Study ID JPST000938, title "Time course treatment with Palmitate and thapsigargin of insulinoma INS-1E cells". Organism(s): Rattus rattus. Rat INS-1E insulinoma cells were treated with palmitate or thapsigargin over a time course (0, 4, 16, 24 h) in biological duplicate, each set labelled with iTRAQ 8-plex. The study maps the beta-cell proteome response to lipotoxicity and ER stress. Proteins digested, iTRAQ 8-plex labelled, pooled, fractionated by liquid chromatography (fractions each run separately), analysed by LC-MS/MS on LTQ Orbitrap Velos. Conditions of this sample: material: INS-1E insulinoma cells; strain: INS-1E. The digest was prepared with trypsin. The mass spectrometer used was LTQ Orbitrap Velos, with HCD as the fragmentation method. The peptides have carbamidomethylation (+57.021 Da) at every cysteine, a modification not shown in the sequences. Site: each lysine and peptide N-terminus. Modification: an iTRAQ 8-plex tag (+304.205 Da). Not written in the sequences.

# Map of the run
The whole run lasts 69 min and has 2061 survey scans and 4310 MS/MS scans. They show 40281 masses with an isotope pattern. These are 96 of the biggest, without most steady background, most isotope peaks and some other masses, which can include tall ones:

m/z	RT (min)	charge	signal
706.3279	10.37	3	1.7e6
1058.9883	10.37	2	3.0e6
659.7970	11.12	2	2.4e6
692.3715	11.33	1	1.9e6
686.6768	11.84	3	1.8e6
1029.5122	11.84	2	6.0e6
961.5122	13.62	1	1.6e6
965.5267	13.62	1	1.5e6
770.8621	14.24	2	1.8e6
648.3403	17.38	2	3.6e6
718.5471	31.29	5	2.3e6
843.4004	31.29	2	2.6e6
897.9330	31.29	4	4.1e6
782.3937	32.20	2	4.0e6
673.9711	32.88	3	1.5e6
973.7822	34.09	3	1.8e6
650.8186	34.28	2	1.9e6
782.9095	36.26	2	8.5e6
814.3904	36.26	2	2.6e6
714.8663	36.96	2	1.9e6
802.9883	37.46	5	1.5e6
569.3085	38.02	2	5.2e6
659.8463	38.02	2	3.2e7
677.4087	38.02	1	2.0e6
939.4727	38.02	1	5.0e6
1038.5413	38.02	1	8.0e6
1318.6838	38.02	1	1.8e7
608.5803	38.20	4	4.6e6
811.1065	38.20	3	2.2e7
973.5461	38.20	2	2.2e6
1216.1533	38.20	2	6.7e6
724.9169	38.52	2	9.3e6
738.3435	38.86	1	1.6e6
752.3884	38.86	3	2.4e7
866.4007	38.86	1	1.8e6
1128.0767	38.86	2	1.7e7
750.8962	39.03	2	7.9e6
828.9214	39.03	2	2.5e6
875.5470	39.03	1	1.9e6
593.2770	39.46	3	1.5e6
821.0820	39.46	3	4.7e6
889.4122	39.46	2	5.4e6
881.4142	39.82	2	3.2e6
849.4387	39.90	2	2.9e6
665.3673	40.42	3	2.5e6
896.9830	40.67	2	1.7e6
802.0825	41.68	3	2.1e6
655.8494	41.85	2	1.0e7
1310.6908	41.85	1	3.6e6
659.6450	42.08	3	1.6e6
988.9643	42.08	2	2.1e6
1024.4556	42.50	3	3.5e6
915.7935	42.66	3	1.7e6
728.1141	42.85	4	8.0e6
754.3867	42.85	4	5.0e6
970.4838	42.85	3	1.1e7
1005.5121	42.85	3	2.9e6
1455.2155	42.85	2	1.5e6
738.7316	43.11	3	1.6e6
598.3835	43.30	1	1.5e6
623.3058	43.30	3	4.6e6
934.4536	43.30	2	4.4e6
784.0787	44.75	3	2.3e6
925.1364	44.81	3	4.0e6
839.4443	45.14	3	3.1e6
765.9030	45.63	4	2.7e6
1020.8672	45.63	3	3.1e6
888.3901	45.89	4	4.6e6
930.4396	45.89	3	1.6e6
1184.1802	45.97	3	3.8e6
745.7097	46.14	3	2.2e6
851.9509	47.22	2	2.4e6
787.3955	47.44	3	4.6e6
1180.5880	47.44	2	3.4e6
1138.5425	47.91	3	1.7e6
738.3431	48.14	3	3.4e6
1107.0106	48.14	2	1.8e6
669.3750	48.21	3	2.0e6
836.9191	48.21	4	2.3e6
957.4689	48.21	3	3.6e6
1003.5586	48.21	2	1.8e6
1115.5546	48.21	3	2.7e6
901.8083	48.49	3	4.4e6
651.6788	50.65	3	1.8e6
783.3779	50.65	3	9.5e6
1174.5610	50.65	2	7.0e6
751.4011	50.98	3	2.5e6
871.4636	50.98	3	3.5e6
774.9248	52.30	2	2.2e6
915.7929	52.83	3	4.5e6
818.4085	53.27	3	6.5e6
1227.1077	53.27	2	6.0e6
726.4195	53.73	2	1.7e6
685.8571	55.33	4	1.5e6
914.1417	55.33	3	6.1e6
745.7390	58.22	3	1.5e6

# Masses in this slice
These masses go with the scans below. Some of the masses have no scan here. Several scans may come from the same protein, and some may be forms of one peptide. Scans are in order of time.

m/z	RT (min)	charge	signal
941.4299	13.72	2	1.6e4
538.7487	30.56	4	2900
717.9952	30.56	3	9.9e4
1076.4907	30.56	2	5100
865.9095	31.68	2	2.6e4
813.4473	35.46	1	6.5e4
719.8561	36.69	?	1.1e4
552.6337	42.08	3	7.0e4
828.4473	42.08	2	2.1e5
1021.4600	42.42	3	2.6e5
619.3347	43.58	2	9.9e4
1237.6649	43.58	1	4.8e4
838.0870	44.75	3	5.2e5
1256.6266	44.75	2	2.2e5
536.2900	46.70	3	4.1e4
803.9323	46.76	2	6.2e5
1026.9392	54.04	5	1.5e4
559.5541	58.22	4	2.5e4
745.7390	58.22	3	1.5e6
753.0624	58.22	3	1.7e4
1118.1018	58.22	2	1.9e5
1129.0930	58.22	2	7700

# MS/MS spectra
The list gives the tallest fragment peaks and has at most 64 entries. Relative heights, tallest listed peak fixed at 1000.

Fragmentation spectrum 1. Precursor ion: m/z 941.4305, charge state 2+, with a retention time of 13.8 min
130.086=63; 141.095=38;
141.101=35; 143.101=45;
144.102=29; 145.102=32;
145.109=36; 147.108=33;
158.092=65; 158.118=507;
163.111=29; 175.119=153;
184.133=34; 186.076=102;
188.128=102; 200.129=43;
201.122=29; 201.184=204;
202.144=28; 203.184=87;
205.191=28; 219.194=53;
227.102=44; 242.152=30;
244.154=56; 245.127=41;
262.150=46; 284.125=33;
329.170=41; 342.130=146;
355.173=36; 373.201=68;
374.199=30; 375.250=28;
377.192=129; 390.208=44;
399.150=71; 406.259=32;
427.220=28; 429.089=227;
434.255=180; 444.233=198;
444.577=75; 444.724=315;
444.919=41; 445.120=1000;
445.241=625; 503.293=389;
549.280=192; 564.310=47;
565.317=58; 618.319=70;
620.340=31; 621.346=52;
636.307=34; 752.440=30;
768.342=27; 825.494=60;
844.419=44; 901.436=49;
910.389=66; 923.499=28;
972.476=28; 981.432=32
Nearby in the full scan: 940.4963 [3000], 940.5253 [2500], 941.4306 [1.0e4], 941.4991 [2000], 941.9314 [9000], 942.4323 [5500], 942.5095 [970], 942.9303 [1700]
Peptide matches:
- EDSCNAGPEDIQSR: 0.99
Fragment matches: 158.092: y1-NH3, 175.119: y1, 245.127: y2-NH3, 262.150: y2, 284.125: GPE internal, 342.130: PED internal, 390.208: y3, 399.150: GPED internal, 406.259: a1, 434.255: b1, 503.293: y4, 549.280: b2, 618.319: y5, 636.307: b3, 844.419: y7, 901.436: y8, 910.389: b5, 972.476: y9, 981.432: b6

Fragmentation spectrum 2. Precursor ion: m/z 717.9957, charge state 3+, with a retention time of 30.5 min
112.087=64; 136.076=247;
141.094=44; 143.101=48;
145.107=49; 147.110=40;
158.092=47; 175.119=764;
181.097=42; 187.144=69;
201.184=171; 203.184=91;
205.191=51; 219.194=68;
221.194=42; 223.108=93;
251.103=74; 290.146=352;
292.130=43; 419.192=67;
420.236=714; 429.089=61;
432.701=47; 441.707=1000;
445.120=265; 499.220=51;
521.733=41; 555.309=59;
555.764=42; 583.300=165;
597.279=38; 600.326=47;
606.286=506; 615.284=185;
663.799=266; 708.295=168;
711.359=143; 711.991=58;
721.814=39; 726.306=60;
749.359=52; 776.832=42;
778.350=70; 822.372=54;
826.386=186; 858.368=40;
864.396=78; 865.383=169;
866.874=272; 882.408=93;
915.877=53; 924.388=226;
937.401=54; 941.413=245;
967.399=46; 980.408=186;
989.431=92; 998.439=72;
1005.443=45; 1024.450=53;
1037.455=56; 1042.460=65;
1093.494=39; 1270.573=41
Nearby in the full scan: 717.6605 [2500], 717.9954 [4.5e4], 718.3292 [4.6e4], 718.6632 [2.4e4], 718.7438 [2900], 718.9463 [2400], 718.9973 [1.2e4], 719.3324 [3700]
Peptide matches:
- DYQDDTLDSYGREDR: 0.99
Fragment matches: 112.087: imm(R-NH3), 136.076: imm(Y), 158.092: y1-NH3, 175.119: y1, 223.108: SY-CO internal, 251.103: SY internal, 290.146: y2, 292.130: YQ internal, 419.192: y3, 420.236: b1, 432.701: y7-H2O++, 441.707: y7++, 499.220: y8++, 555.309: a2, 555.764: y9++, 583.300: b2, 597.279: y10-H2O++, 606.286: y10++, 615.284: y5-NH3, 663.799: y11++, 711.359: b3, 711.991: parent-H2O+++, 776.832: y13-NH3++, 778.350: y6-NH3, 826.386: b4, 864.396: y7-H2O, 865.383: y7-NH3, 866.874: y14++, 882.408: y7, 924.388: b5-NH3, 941.413: b5, 980.408: y8-NH3, 989.431: b14++, 1024.450: b6-H2O, 1042.460: b6, 1093.494: y9-NH3, 1270.573: b8

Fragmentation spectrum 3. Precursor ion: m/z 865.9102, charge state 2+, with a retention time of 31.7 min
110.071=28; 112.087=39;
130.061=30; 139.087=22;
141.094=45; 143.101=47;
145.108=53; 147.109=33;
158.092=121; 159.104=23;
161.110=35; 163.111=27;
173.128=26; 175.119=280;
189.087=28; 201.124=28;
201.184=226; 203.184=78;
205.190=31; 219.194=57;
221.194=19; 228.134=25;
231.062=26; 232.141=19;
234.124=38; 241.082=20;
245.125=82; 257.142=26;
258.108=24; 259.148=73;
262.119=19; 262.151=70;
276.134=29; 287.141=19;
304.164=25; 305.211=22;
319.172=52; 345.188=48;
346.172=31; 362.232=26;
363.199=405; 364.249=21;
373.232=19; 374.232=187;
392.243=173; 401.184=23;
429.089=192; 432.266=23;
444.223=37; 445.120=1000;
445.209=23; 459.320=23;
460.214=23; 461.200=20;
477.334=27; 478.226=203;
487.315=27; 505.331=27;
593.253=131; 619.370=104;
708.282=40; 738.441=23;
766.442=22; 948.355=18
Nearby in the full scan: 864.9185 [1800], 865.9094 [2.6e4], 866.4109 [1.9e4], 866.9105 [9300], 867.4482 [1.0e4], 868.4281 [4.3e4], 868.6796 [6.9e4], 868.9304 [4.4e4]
Peptide matches:
- SLNFQEDDDTSR: 0.99
Fragment matches: 112.087: imm(R-NH3), 158.092: y1-NH3, 175.119: y1, 245.125: y2-NH3, 262.151: y2, 305.211: intact tag, 345.188: y3-H2O, 346.172: y3-NH3, 363.199: y3, 364.249: a1, 392.243: b1, 460.214: y4-H2O, 461.200: y4-NH3, 477.334: a2, 478.226: y4, 487.315: b2-H2O, 505.331: b2, 593.253: y5, 619.370: b3, 708.282: y6, 738.441: a4, 766.442: b4, 948.355: y8-NH3

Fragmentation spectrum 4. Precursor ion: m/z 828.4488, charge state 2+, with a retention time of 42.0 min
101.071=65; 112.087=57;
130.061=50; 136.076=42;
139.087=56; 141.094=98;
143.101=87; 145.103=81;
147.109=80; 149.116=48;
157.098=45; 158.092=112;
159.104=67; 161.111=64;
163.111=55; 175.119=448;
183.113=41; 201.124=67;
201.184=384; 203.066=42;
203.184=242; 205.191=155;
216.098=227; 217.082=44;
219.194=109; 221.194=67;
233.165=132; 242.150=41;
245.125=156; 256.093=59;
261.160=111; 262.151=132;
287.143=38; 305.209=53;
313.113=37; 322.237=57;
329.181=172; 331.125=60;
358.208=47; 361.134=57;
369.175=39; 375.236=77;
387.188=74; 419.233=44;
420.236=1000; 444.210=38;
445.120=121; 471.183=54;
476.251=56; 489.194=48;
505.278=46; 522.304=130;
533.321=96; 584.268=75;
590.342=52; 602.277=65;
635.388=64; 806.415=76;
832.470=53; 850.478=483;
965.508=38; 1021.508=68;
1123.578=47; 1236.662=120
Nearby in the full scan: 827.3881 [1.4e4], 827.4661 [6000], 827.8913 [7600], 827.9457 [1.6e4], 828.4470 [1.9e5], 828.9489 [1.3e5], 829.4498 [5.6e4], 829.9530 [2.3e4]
Peptide matches:
- DLGTDSQIFISR: 0.99
Fragment matches: 101.071: imm(Q), 112.087: imm(R-NH3), 158.092: y1-NH3, 175.119: y1, 183.113: IS-H2O internal, 201.124: IS internal, 203.066: DS internal, 216.098: SQ internal, 217.082: TD internal, 233.165: IF-CO internal, 242.150: QI internal, 245.125: y2-NH3, 261.160: IF internal, 262.151: y2, 305.209: intact tag, 313.113: DSQ-H2O internal, 329.181: SQI internal, 331.125: DSQ internal, 358.208: y3-NH3, 361.134: GTDS internal, 375.236: y3, 387.188: LGTD internal, 420.236: b1, 444.210: DSQI internal, 476.251: SQIF internal, 505.278: y4-NH3, 522.304: y4, 533.321: b2, 590.342: b3, 635.388: y5, 806.415: b5, 832.470: y7-H2O, 850.478: y7, 965.508: y8, 1021.508: b7, 1123.578: y10, 1236.662: y11

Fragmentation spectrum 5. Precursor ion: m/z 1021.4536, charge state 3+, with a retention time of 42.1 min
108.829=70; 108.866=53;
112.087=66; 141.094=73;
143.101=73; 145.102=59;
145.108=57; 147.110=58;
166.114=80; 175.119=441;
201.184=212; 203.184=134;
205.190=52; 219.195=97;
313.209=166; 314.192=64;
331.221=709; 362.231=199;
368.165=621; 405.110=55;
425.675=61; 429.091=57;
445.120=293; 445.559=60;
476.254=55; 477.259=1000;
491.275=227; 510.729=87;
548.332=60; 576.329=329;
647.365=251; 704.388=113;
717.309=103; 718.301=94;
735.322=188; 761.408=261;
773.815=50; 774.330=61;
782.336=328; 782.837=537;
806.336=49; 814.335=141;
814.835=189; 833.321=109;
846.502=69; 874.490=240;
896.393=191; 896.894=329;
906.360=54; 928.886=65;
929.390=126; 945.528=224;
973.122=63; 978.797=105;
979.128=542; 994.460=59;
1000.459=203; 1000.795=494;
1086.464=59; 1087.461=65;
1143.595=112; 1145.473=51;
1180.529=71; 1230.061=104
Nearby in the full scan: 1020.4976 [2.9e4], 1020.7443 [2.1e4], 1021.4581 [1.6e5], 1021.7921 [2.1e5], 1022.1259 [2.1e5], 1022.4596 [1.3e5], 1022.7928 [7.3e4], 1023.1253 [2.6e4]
Peptide matches:
- GDVAGGLAM[+15.9949]DIDNCSVM[+15.9949]AVDCEDRR: 0.99
Fragment matches: 112.087: imm(R-NH3), 166.114: y2++, 175.119: y1, 313.209: y2-H2O, 314.192: y2-NH3, 331.221: y2, 362.231: b1, 368.165: y5++, 405.110: DCE internal, 425.675: y6++, 477.259: b2, 510.729: y8++, 548.332: a3, 576.329: b3, 647.365: b4, 704.388: b5, 717.309: y5-H2O, 718.301: y5-NH3, 735.322: y5, 761.408: b6, 782.336: y13-CH4SO++, 782.837: y13-CH4SO++ 13C, 814.335: y13++, 814.835: y13++ 13C, 833.321: y6-NH3, 846.502: a7, 874.490: b7, 945.528: b8, 1143.595: b10-CH4SO

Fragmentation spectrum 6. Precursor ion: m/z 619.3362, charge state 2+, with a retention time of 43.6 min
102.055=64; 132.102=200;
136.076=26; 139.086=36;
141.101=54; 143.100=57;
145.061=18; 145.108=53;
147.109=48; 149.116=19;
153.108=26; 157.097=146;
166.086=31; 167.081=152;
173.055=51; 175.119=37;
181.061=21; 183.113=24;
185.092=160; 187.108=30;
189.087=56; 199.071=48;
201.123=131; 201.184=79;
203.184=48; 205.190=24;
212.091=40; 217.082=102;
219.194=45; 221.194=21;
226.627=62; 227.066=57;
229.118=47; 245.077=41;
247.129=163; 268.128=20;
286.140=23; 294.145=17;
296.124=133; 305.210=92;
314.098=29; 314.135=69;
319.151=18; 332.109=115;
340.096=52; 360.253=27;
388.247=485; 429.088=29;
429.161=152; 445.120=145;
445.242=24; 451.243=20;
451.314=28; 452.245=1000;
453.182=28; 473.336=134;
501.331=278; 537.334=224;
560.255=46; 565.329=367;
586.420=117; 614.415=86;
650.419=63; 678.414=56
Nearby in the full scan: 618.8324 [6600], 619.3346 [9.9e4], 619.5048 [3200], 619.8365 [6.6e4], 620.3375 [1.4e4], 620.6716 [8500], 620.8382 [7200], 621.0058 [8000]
Peptide matches:
- M[+15.9949]LIPSEDL: 0.99
Fragment matches: 102.055: imm(E), 132.102: y1, 229.118: y2-H2O, 247.129: y2, 296.124: PSE-H2O internal, 305.210: intact tag, 314.098: SED-H2O internal, 314.135: PSE internal, 332.109: SED internal, 429.161: PSED internal, 452.245: b1, 501.331: b2-CH4SO, 537.334: a2, 560.255: y5, 565.329: b2, 614.415: b3-CH4SO, 650.419: a3, 678.414: b3

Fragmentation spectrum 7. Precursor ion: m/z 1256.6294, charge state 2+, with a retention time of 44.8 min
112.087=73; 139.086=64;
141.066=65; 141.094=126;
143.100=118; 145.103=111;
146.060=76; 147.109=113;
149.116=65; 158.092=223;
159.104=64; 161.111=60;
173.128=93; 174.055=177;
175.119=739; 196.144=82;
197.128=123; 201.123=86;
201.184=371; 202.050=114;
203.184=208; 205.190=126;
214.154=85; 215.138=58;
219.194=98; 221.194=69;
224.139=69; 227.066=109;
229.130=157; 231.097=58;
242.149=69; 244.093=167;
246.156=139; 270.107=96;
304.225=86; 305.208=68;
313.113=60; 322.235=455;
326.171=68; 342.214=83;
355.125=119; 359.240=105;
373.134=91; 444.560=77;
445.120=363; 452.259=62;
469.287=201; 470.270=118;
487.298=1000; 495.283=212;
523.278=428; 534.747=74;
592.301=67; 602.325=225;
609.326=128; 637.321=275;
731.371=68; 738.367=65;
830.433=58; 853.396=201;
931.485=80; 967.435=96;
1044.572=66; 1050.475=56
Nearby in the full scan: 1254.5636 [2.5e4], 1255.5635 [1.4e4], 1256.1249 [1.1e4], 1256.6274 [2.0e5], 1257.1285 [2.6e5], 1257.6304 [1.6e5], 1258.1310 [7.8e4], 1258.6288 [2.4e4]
Peptide matches:
- W[+31.9898]NTDNTLGTEITVEDQLAR: 0.90
Fragment matches: 112.087: imm(R-NH3), 158.092: y1-NH3, 173.128: TV-CO internal, 175.119: y1, 197.128: TL-H2O internal, 201.123: TV internal, 214.154: QL-CO internal, 215.138: TL internal, 229.130: y2-NH3, 231.097: TE internal, 242.149: QL internal, 244.093: DQ internal, 246.156: y2, 305.208: intact tag, 342.214: y3-NH3, 355.125: EDQ-H2O internal, 359.240: y3, 373.134: EDQ internal, 469.287: y4-H2O, 470.270: y4-NH3, 487.298: y4, 495.283: a1, 523.278: b1, 602.325: y5, 609.326: a2, 637.321: b2, 731.371: y6, 738.367: b3, 830.433: y7, 853.396: b4, 931.485: y8, 967.435: b5, 1044.572: y9, 1050.475: b6-H2O

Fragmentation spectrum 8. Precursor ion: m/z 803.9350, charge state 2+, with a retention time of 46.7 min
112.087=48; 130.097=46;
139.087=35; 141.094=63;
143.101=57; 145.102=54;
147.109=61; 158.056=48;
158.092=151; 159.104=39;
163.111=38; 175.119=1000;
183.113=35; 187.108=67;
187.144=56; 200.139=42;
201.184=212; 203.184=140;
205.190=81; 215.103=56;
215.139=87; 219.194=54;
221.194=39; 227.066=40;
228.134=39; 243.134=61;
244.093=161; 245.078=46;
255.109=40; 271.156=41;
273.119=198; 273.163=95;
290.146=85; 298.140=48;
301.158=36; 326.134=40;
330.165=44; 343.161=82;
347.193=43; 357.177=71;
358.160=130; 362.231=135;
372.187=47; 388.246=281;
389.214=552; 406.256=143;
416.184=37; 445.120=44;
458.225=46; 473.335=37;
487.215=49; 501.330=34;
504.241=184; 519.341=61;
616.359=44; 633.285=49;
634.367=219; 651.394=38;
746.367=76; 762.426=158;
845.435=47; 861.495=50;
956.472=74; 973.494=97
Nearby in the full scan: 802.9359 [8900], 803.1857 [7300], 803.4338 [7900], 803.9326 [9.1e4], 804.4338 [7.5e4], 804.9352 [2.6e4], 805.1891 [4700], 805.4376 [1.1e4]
Peptide matches:
- TLDQVLEDVDR: 0.99
Fragment matches: 112.087: imm(R-NH3), 158.092: y1-NH3, 175.119: y1, 187.108: DV-CO internal, 200.139: QV-CO internal, 215.103: DV internal, 215.139: LE-CO internal, 227.066: ED-H2O internal, 228.134: QV internal, 243.134: LE internal, 244.093: DQ internal, 245.078: ED internal, 273.119: y2-NH3, 290.146: y2, 343.161: DQV internal, 357.177: LDQ internal, 358.160: LED internal, 372.187: y3-NH3, 389.214: y3, 406.256: b1, 487.215: y4-NH3, 501.330: b2-H2O, 504.241: y4, 519.341: b2, 616.359: b3-H2O, 633.285: y5, 634.367: b3, 746.367: y6, 762.426: b4, 845.435: y7, 861.495: b5, 956.472: y8-NH3, 973.494: y8

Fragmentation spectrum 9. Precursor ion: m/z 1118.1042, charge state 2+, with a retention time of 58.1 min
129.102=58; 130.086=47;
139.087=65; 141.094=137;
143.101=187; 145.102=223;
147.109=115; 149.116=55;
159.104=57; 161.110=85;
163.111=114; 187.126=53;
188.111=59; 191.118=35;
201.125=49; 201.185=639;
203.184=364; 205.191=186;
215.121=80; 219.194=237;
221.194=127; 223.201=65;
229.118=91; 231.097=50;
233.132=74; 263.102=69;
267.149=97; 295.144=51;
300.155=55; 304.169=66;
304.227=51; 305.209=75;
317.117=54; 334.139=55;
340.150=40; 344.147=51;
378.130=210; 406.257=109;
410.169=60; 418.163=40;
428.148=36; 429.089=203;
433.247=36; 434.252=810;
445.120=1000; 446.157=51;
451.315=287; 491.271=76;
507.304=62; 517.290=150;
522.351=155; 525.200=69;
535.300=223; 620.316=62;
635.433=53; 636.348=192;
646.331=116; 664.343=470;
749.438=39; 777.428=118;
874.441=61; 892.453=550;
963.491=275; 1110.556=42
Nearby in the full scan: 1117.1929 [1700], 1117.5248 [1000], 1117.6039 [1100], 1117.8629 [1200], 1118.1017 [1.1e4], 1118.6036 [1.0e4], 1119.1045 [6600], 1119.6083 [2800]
Peptide matches:
- ETELDAFFDDLLAK: 0.99
Fragment matches: 300.155: LDA internal, 305.209: intact tag, 334.139: DAF internal, 344.147: DDL internal, 378.130: FDD internal, 406.257: a1, 410.169: FFD internal, 434.252: b1, 451.315: y1, 507.304: a2, 517.290: b2-H2O, 522.351: y2, 525.200: FFDD internal, 535.300: b2, 635.433: y3, 636.348: a3, 646.331: b3-H2O, 664.343: b3, 749.438: a4, 777.428: b4, 874.441: b5-H2O, 892.453: b5, 963.491: b6, 1110.556: b7

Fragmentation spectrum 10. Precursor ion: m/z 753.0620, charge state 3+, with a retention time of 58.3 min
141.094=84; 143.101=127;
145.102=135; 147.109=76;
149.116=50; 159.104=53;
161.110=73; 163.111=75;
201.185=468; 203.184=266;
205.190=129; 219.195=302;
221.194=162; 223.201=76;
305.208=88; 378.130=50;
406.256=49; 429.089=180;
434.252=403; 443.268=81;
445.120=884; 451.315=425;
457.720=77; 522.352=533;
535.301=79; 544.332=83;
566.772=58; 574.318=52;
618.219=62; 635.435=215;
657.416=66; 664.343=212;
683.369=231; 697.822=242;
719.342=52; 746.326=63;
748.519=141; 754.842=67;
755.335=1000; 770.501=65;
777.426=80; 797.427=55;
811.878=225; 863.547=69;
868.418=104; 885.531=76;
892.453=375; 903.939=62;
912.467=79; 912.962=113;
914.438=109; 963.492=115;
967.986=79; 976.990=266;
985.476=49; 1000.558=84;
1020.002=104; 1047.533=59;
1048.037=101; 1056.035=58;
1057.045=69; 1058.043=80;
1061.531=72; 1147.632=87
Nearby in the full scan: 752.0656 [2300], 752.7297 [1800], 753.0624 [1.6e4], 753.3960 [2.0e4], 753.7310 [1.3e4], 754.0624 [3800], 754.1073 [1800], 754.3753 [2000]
Compared with scan 9, the neutral mass is about 21.97 Da heavier. The peaks in common include that scan's b2, b3, b4, b5, b6, y1, y2 and y3.
Peptide matches:
- ETELDAFFDDLLAK with a sodium ion in place of a proton (+21.982 Da); the site is not settled: 0.90
Fragment matches: 305.208: intact tag, 406.256: a1, 434.252: b1, 451.315: y1, 522.352: y2, 535.301: b2, 574.318: y7++, 635.435: y3, 664.343: b3, 683.369: y9++, 748.519: y4, 777.426: b4, 797.427: y11++, 863.547: y5, 892.453: b5, 912.467: y13++, 912.962: y13++ 13C, 963.492: b6, 1000.558: y6, 1147.632: y7

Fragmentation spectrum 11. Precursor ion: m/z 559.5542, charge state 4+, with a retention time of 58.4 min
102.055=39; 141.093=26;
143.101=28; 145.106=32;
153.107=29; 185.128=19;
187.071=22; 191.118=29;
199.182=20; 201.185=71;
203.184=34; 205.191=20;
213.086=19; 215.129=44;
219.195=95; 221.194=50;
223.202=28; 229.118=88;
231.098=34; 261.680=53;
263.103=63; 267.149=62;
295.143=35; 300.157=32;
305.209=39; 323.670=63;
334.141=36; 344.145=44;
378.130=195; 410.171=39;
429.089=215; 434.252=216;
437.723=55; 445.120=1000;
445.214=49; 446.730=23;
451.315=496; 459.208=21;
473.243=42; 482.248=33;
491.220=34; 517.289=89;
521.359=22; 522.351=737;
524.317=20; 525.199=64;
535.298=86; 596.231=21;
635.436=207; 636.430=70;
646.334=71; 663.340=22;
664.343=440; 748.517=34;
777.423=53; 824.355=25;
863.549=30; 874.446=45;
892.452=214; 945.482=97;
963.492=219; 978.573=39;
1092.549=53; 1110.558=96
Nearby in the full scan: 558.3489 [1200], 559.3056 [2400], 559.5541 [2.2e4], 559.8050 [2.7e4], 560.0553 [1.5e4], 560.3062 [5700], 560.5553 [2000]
Same neutral mass as scan 9, in a different charge state and at about the same time. Shared peaks include scan 9's b3, b4, b5, b6, b7, y1, y2 and y3.
Peptide matches:
- ETELDAFFDDLLAK: 0.99
Fragment matches: 102.055: imm(E), 185.128: LA internal, 187.071: DA internal, 213.086: TE-H2O internal, 229.118: LD internal, 231.098: TE internal, 261.680: y2++, 263.103: FD internal, 267.149: FF-CO internal, 295.143: FF internal, 300.157: LDA internal, 305.209: intact tag, 334.141: DAF internal, 344.145: DDL internal, 378.130: FDD internal, 410.171: FFD internal, 434.252: b1, 451.315: y1, 459.208: TELD internal, 517.289: b2-H2O, 522.351: y2, 525.199: FFDD internal, 535.298: b2, 635.436: y3, 636.430: y3 13C, 646.334: b3-H2O, 664.343: b3, 748.517: y4, 777.423: b4, 863.549: y5, 874.446: b5-H2O, 892.452: b5, 945.482: b6-H2O, 963.492: b6, 978.573: y6, 1092.549: b7-H2O, 1110.558: b7

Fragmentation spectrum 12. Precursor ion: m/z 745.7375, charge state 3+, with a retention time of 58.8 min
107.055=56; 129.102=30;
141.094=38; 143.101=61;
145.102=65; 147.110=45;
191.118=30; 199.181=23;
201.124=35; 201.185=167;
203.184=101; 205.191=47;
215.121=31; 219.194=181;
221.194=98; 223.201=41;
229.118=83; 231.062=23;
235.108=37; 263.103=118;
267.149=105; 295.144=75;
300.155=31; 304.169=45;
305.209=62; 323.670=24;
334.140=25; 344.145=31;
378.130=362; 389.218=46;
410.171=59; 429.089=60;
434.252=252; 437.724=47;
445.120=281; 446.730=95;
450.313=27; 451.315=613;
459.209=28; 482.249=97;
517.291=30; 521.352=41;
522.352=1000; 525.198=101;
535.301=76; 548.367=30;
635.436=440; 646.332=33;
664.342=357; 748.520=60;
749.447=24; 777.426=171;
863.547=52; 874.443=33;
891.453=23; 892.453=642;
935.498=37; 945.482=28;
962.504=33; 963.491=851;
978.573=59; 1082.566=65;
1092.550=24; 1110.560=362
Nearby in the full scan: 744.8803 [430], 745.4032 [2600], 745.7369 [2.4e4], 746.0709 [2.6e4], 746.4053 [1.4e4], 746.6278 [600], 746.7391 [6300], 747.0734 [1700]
The same neutral mass as scan 11, at another charge and at about the same time. Shared peaks include that scan's b6, b7, y1, y2, y3, y4, y5 and y6.
Peptide matches:
- ETELDAFFDDLLAK: 0.99
Fragment matches: 201.124: LD-CO internal, 229.118: LD internal, 231.062: DD internal, 235.108: FD-CO internal, 263.103: FD internal, 267.149: FF-CO internal, 295.144: FF internal, 300.155: LDA internal, 305.209: intact tag, 334.140: DAF internal, 344.145: DDL internal, 378.130: FDD internal, 410.171: FFD internal, 434.252: b1, 451.315: y1, 459.209: TELD internal, 517.291: b2-H2O, 522.352: y2, 525.198: FFDD internal, 535.301: b2, 635.436: y3, 646.332: b3-H2O, 664.342: b3, 748.520: y4, 777.426: b4, 863.547: y5, 874.443: b5-H2O, 892.453: b5, 935.498: a6, 945.482: b6-H2O, 963.491: b6, 978.573: y6, 1082.566: a7, 1092.550: b7-H2O, 1110.560: b7

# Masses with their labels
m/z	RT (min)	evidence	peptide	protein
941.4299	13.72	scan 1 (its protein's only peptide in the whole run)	EDSCNAGPEDIQSR	Mkln1 (rests on one peptide)
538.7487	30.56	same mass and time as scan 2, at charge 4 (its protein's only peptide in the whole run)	DYQDDTLDSYGREDR	Ylpm1 (rests on one peptide)
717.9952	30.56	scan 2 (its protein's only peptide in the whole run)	DYQDDTLDSYGREDR	Ylpm1 (rests on one peptide)
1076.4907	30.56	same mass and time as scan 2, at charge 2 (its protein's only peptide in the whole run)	DYQDDTLDSYGREDR	Ylpm1 (rests on one peptide)
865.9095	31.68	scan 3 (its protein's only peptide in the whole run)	SLNFQEDDDTSR	Phax (rests on one peptide)
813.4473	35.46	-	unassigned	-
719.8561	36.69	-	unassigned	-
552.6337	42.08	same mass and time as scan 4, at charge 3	DLGTDSQIFISR	Gdi2
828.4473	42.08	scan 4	DLGTDSQIFISR	Gdi2
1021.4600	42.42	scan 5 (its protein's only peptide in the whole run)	GDVAGGLAM[+15.9949]DIDNCSVM[+15.9949]AVDCEDRR	Appl1 (rests on one peptide)
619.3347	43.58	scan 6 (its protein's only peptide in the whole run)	M[+15.9949]LIPSEDL	Tmem184a (rests on one peptide)
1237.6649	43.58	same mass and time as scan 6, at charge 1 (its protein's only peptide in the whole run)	M[+15.9949]LIPSEDL	Tmem184a (rests on one peptide)
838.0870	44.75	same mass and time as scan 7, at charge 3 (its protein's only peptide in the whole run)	W[+31.9898]NTDNTLGTEITVEDQLAR	Vdac1 (rests on one peptide)
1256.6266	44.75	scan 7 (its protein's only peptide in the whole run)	W[+31.9898]NTDNTLGTEITVEDQLAR	Vdac1 (rests on one peptide)
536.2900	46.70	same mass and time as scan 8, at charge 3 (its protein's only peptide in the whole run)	TLDQVLEDVDR	Mtx2 (rests on one peptide)
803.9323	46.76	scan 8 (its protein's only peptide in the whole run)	TLDQVLEDVDR	Mtx2 (rests on one peptide)
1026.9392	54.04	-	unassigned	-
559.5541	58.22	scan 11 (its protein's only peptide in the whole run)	ETELDAFFDDLLAK	Scgn (rests on one peptide)
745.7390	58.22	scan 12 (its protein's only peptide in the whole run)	ETELDAFFDDLLAK	Scgn (rests on one peptide)
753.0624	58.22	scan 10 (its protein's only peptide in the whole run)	ETELDAFFDDLLAK with a sodium ion in place of a proton (+21.982 Da) (unlocalised)	Scgn (rests on one peptide)
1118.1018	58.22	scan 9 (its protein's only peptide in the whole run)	ETELDAFFDDLLAK	Scgn (rests on one peptide)
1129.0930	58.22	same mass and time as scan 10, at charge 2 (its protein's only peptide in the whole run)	ETELDAFFDDLLAK with a sodium ion in place of a proton (+21.982 Da); the site is not settled	Scgn (rests on one peptide)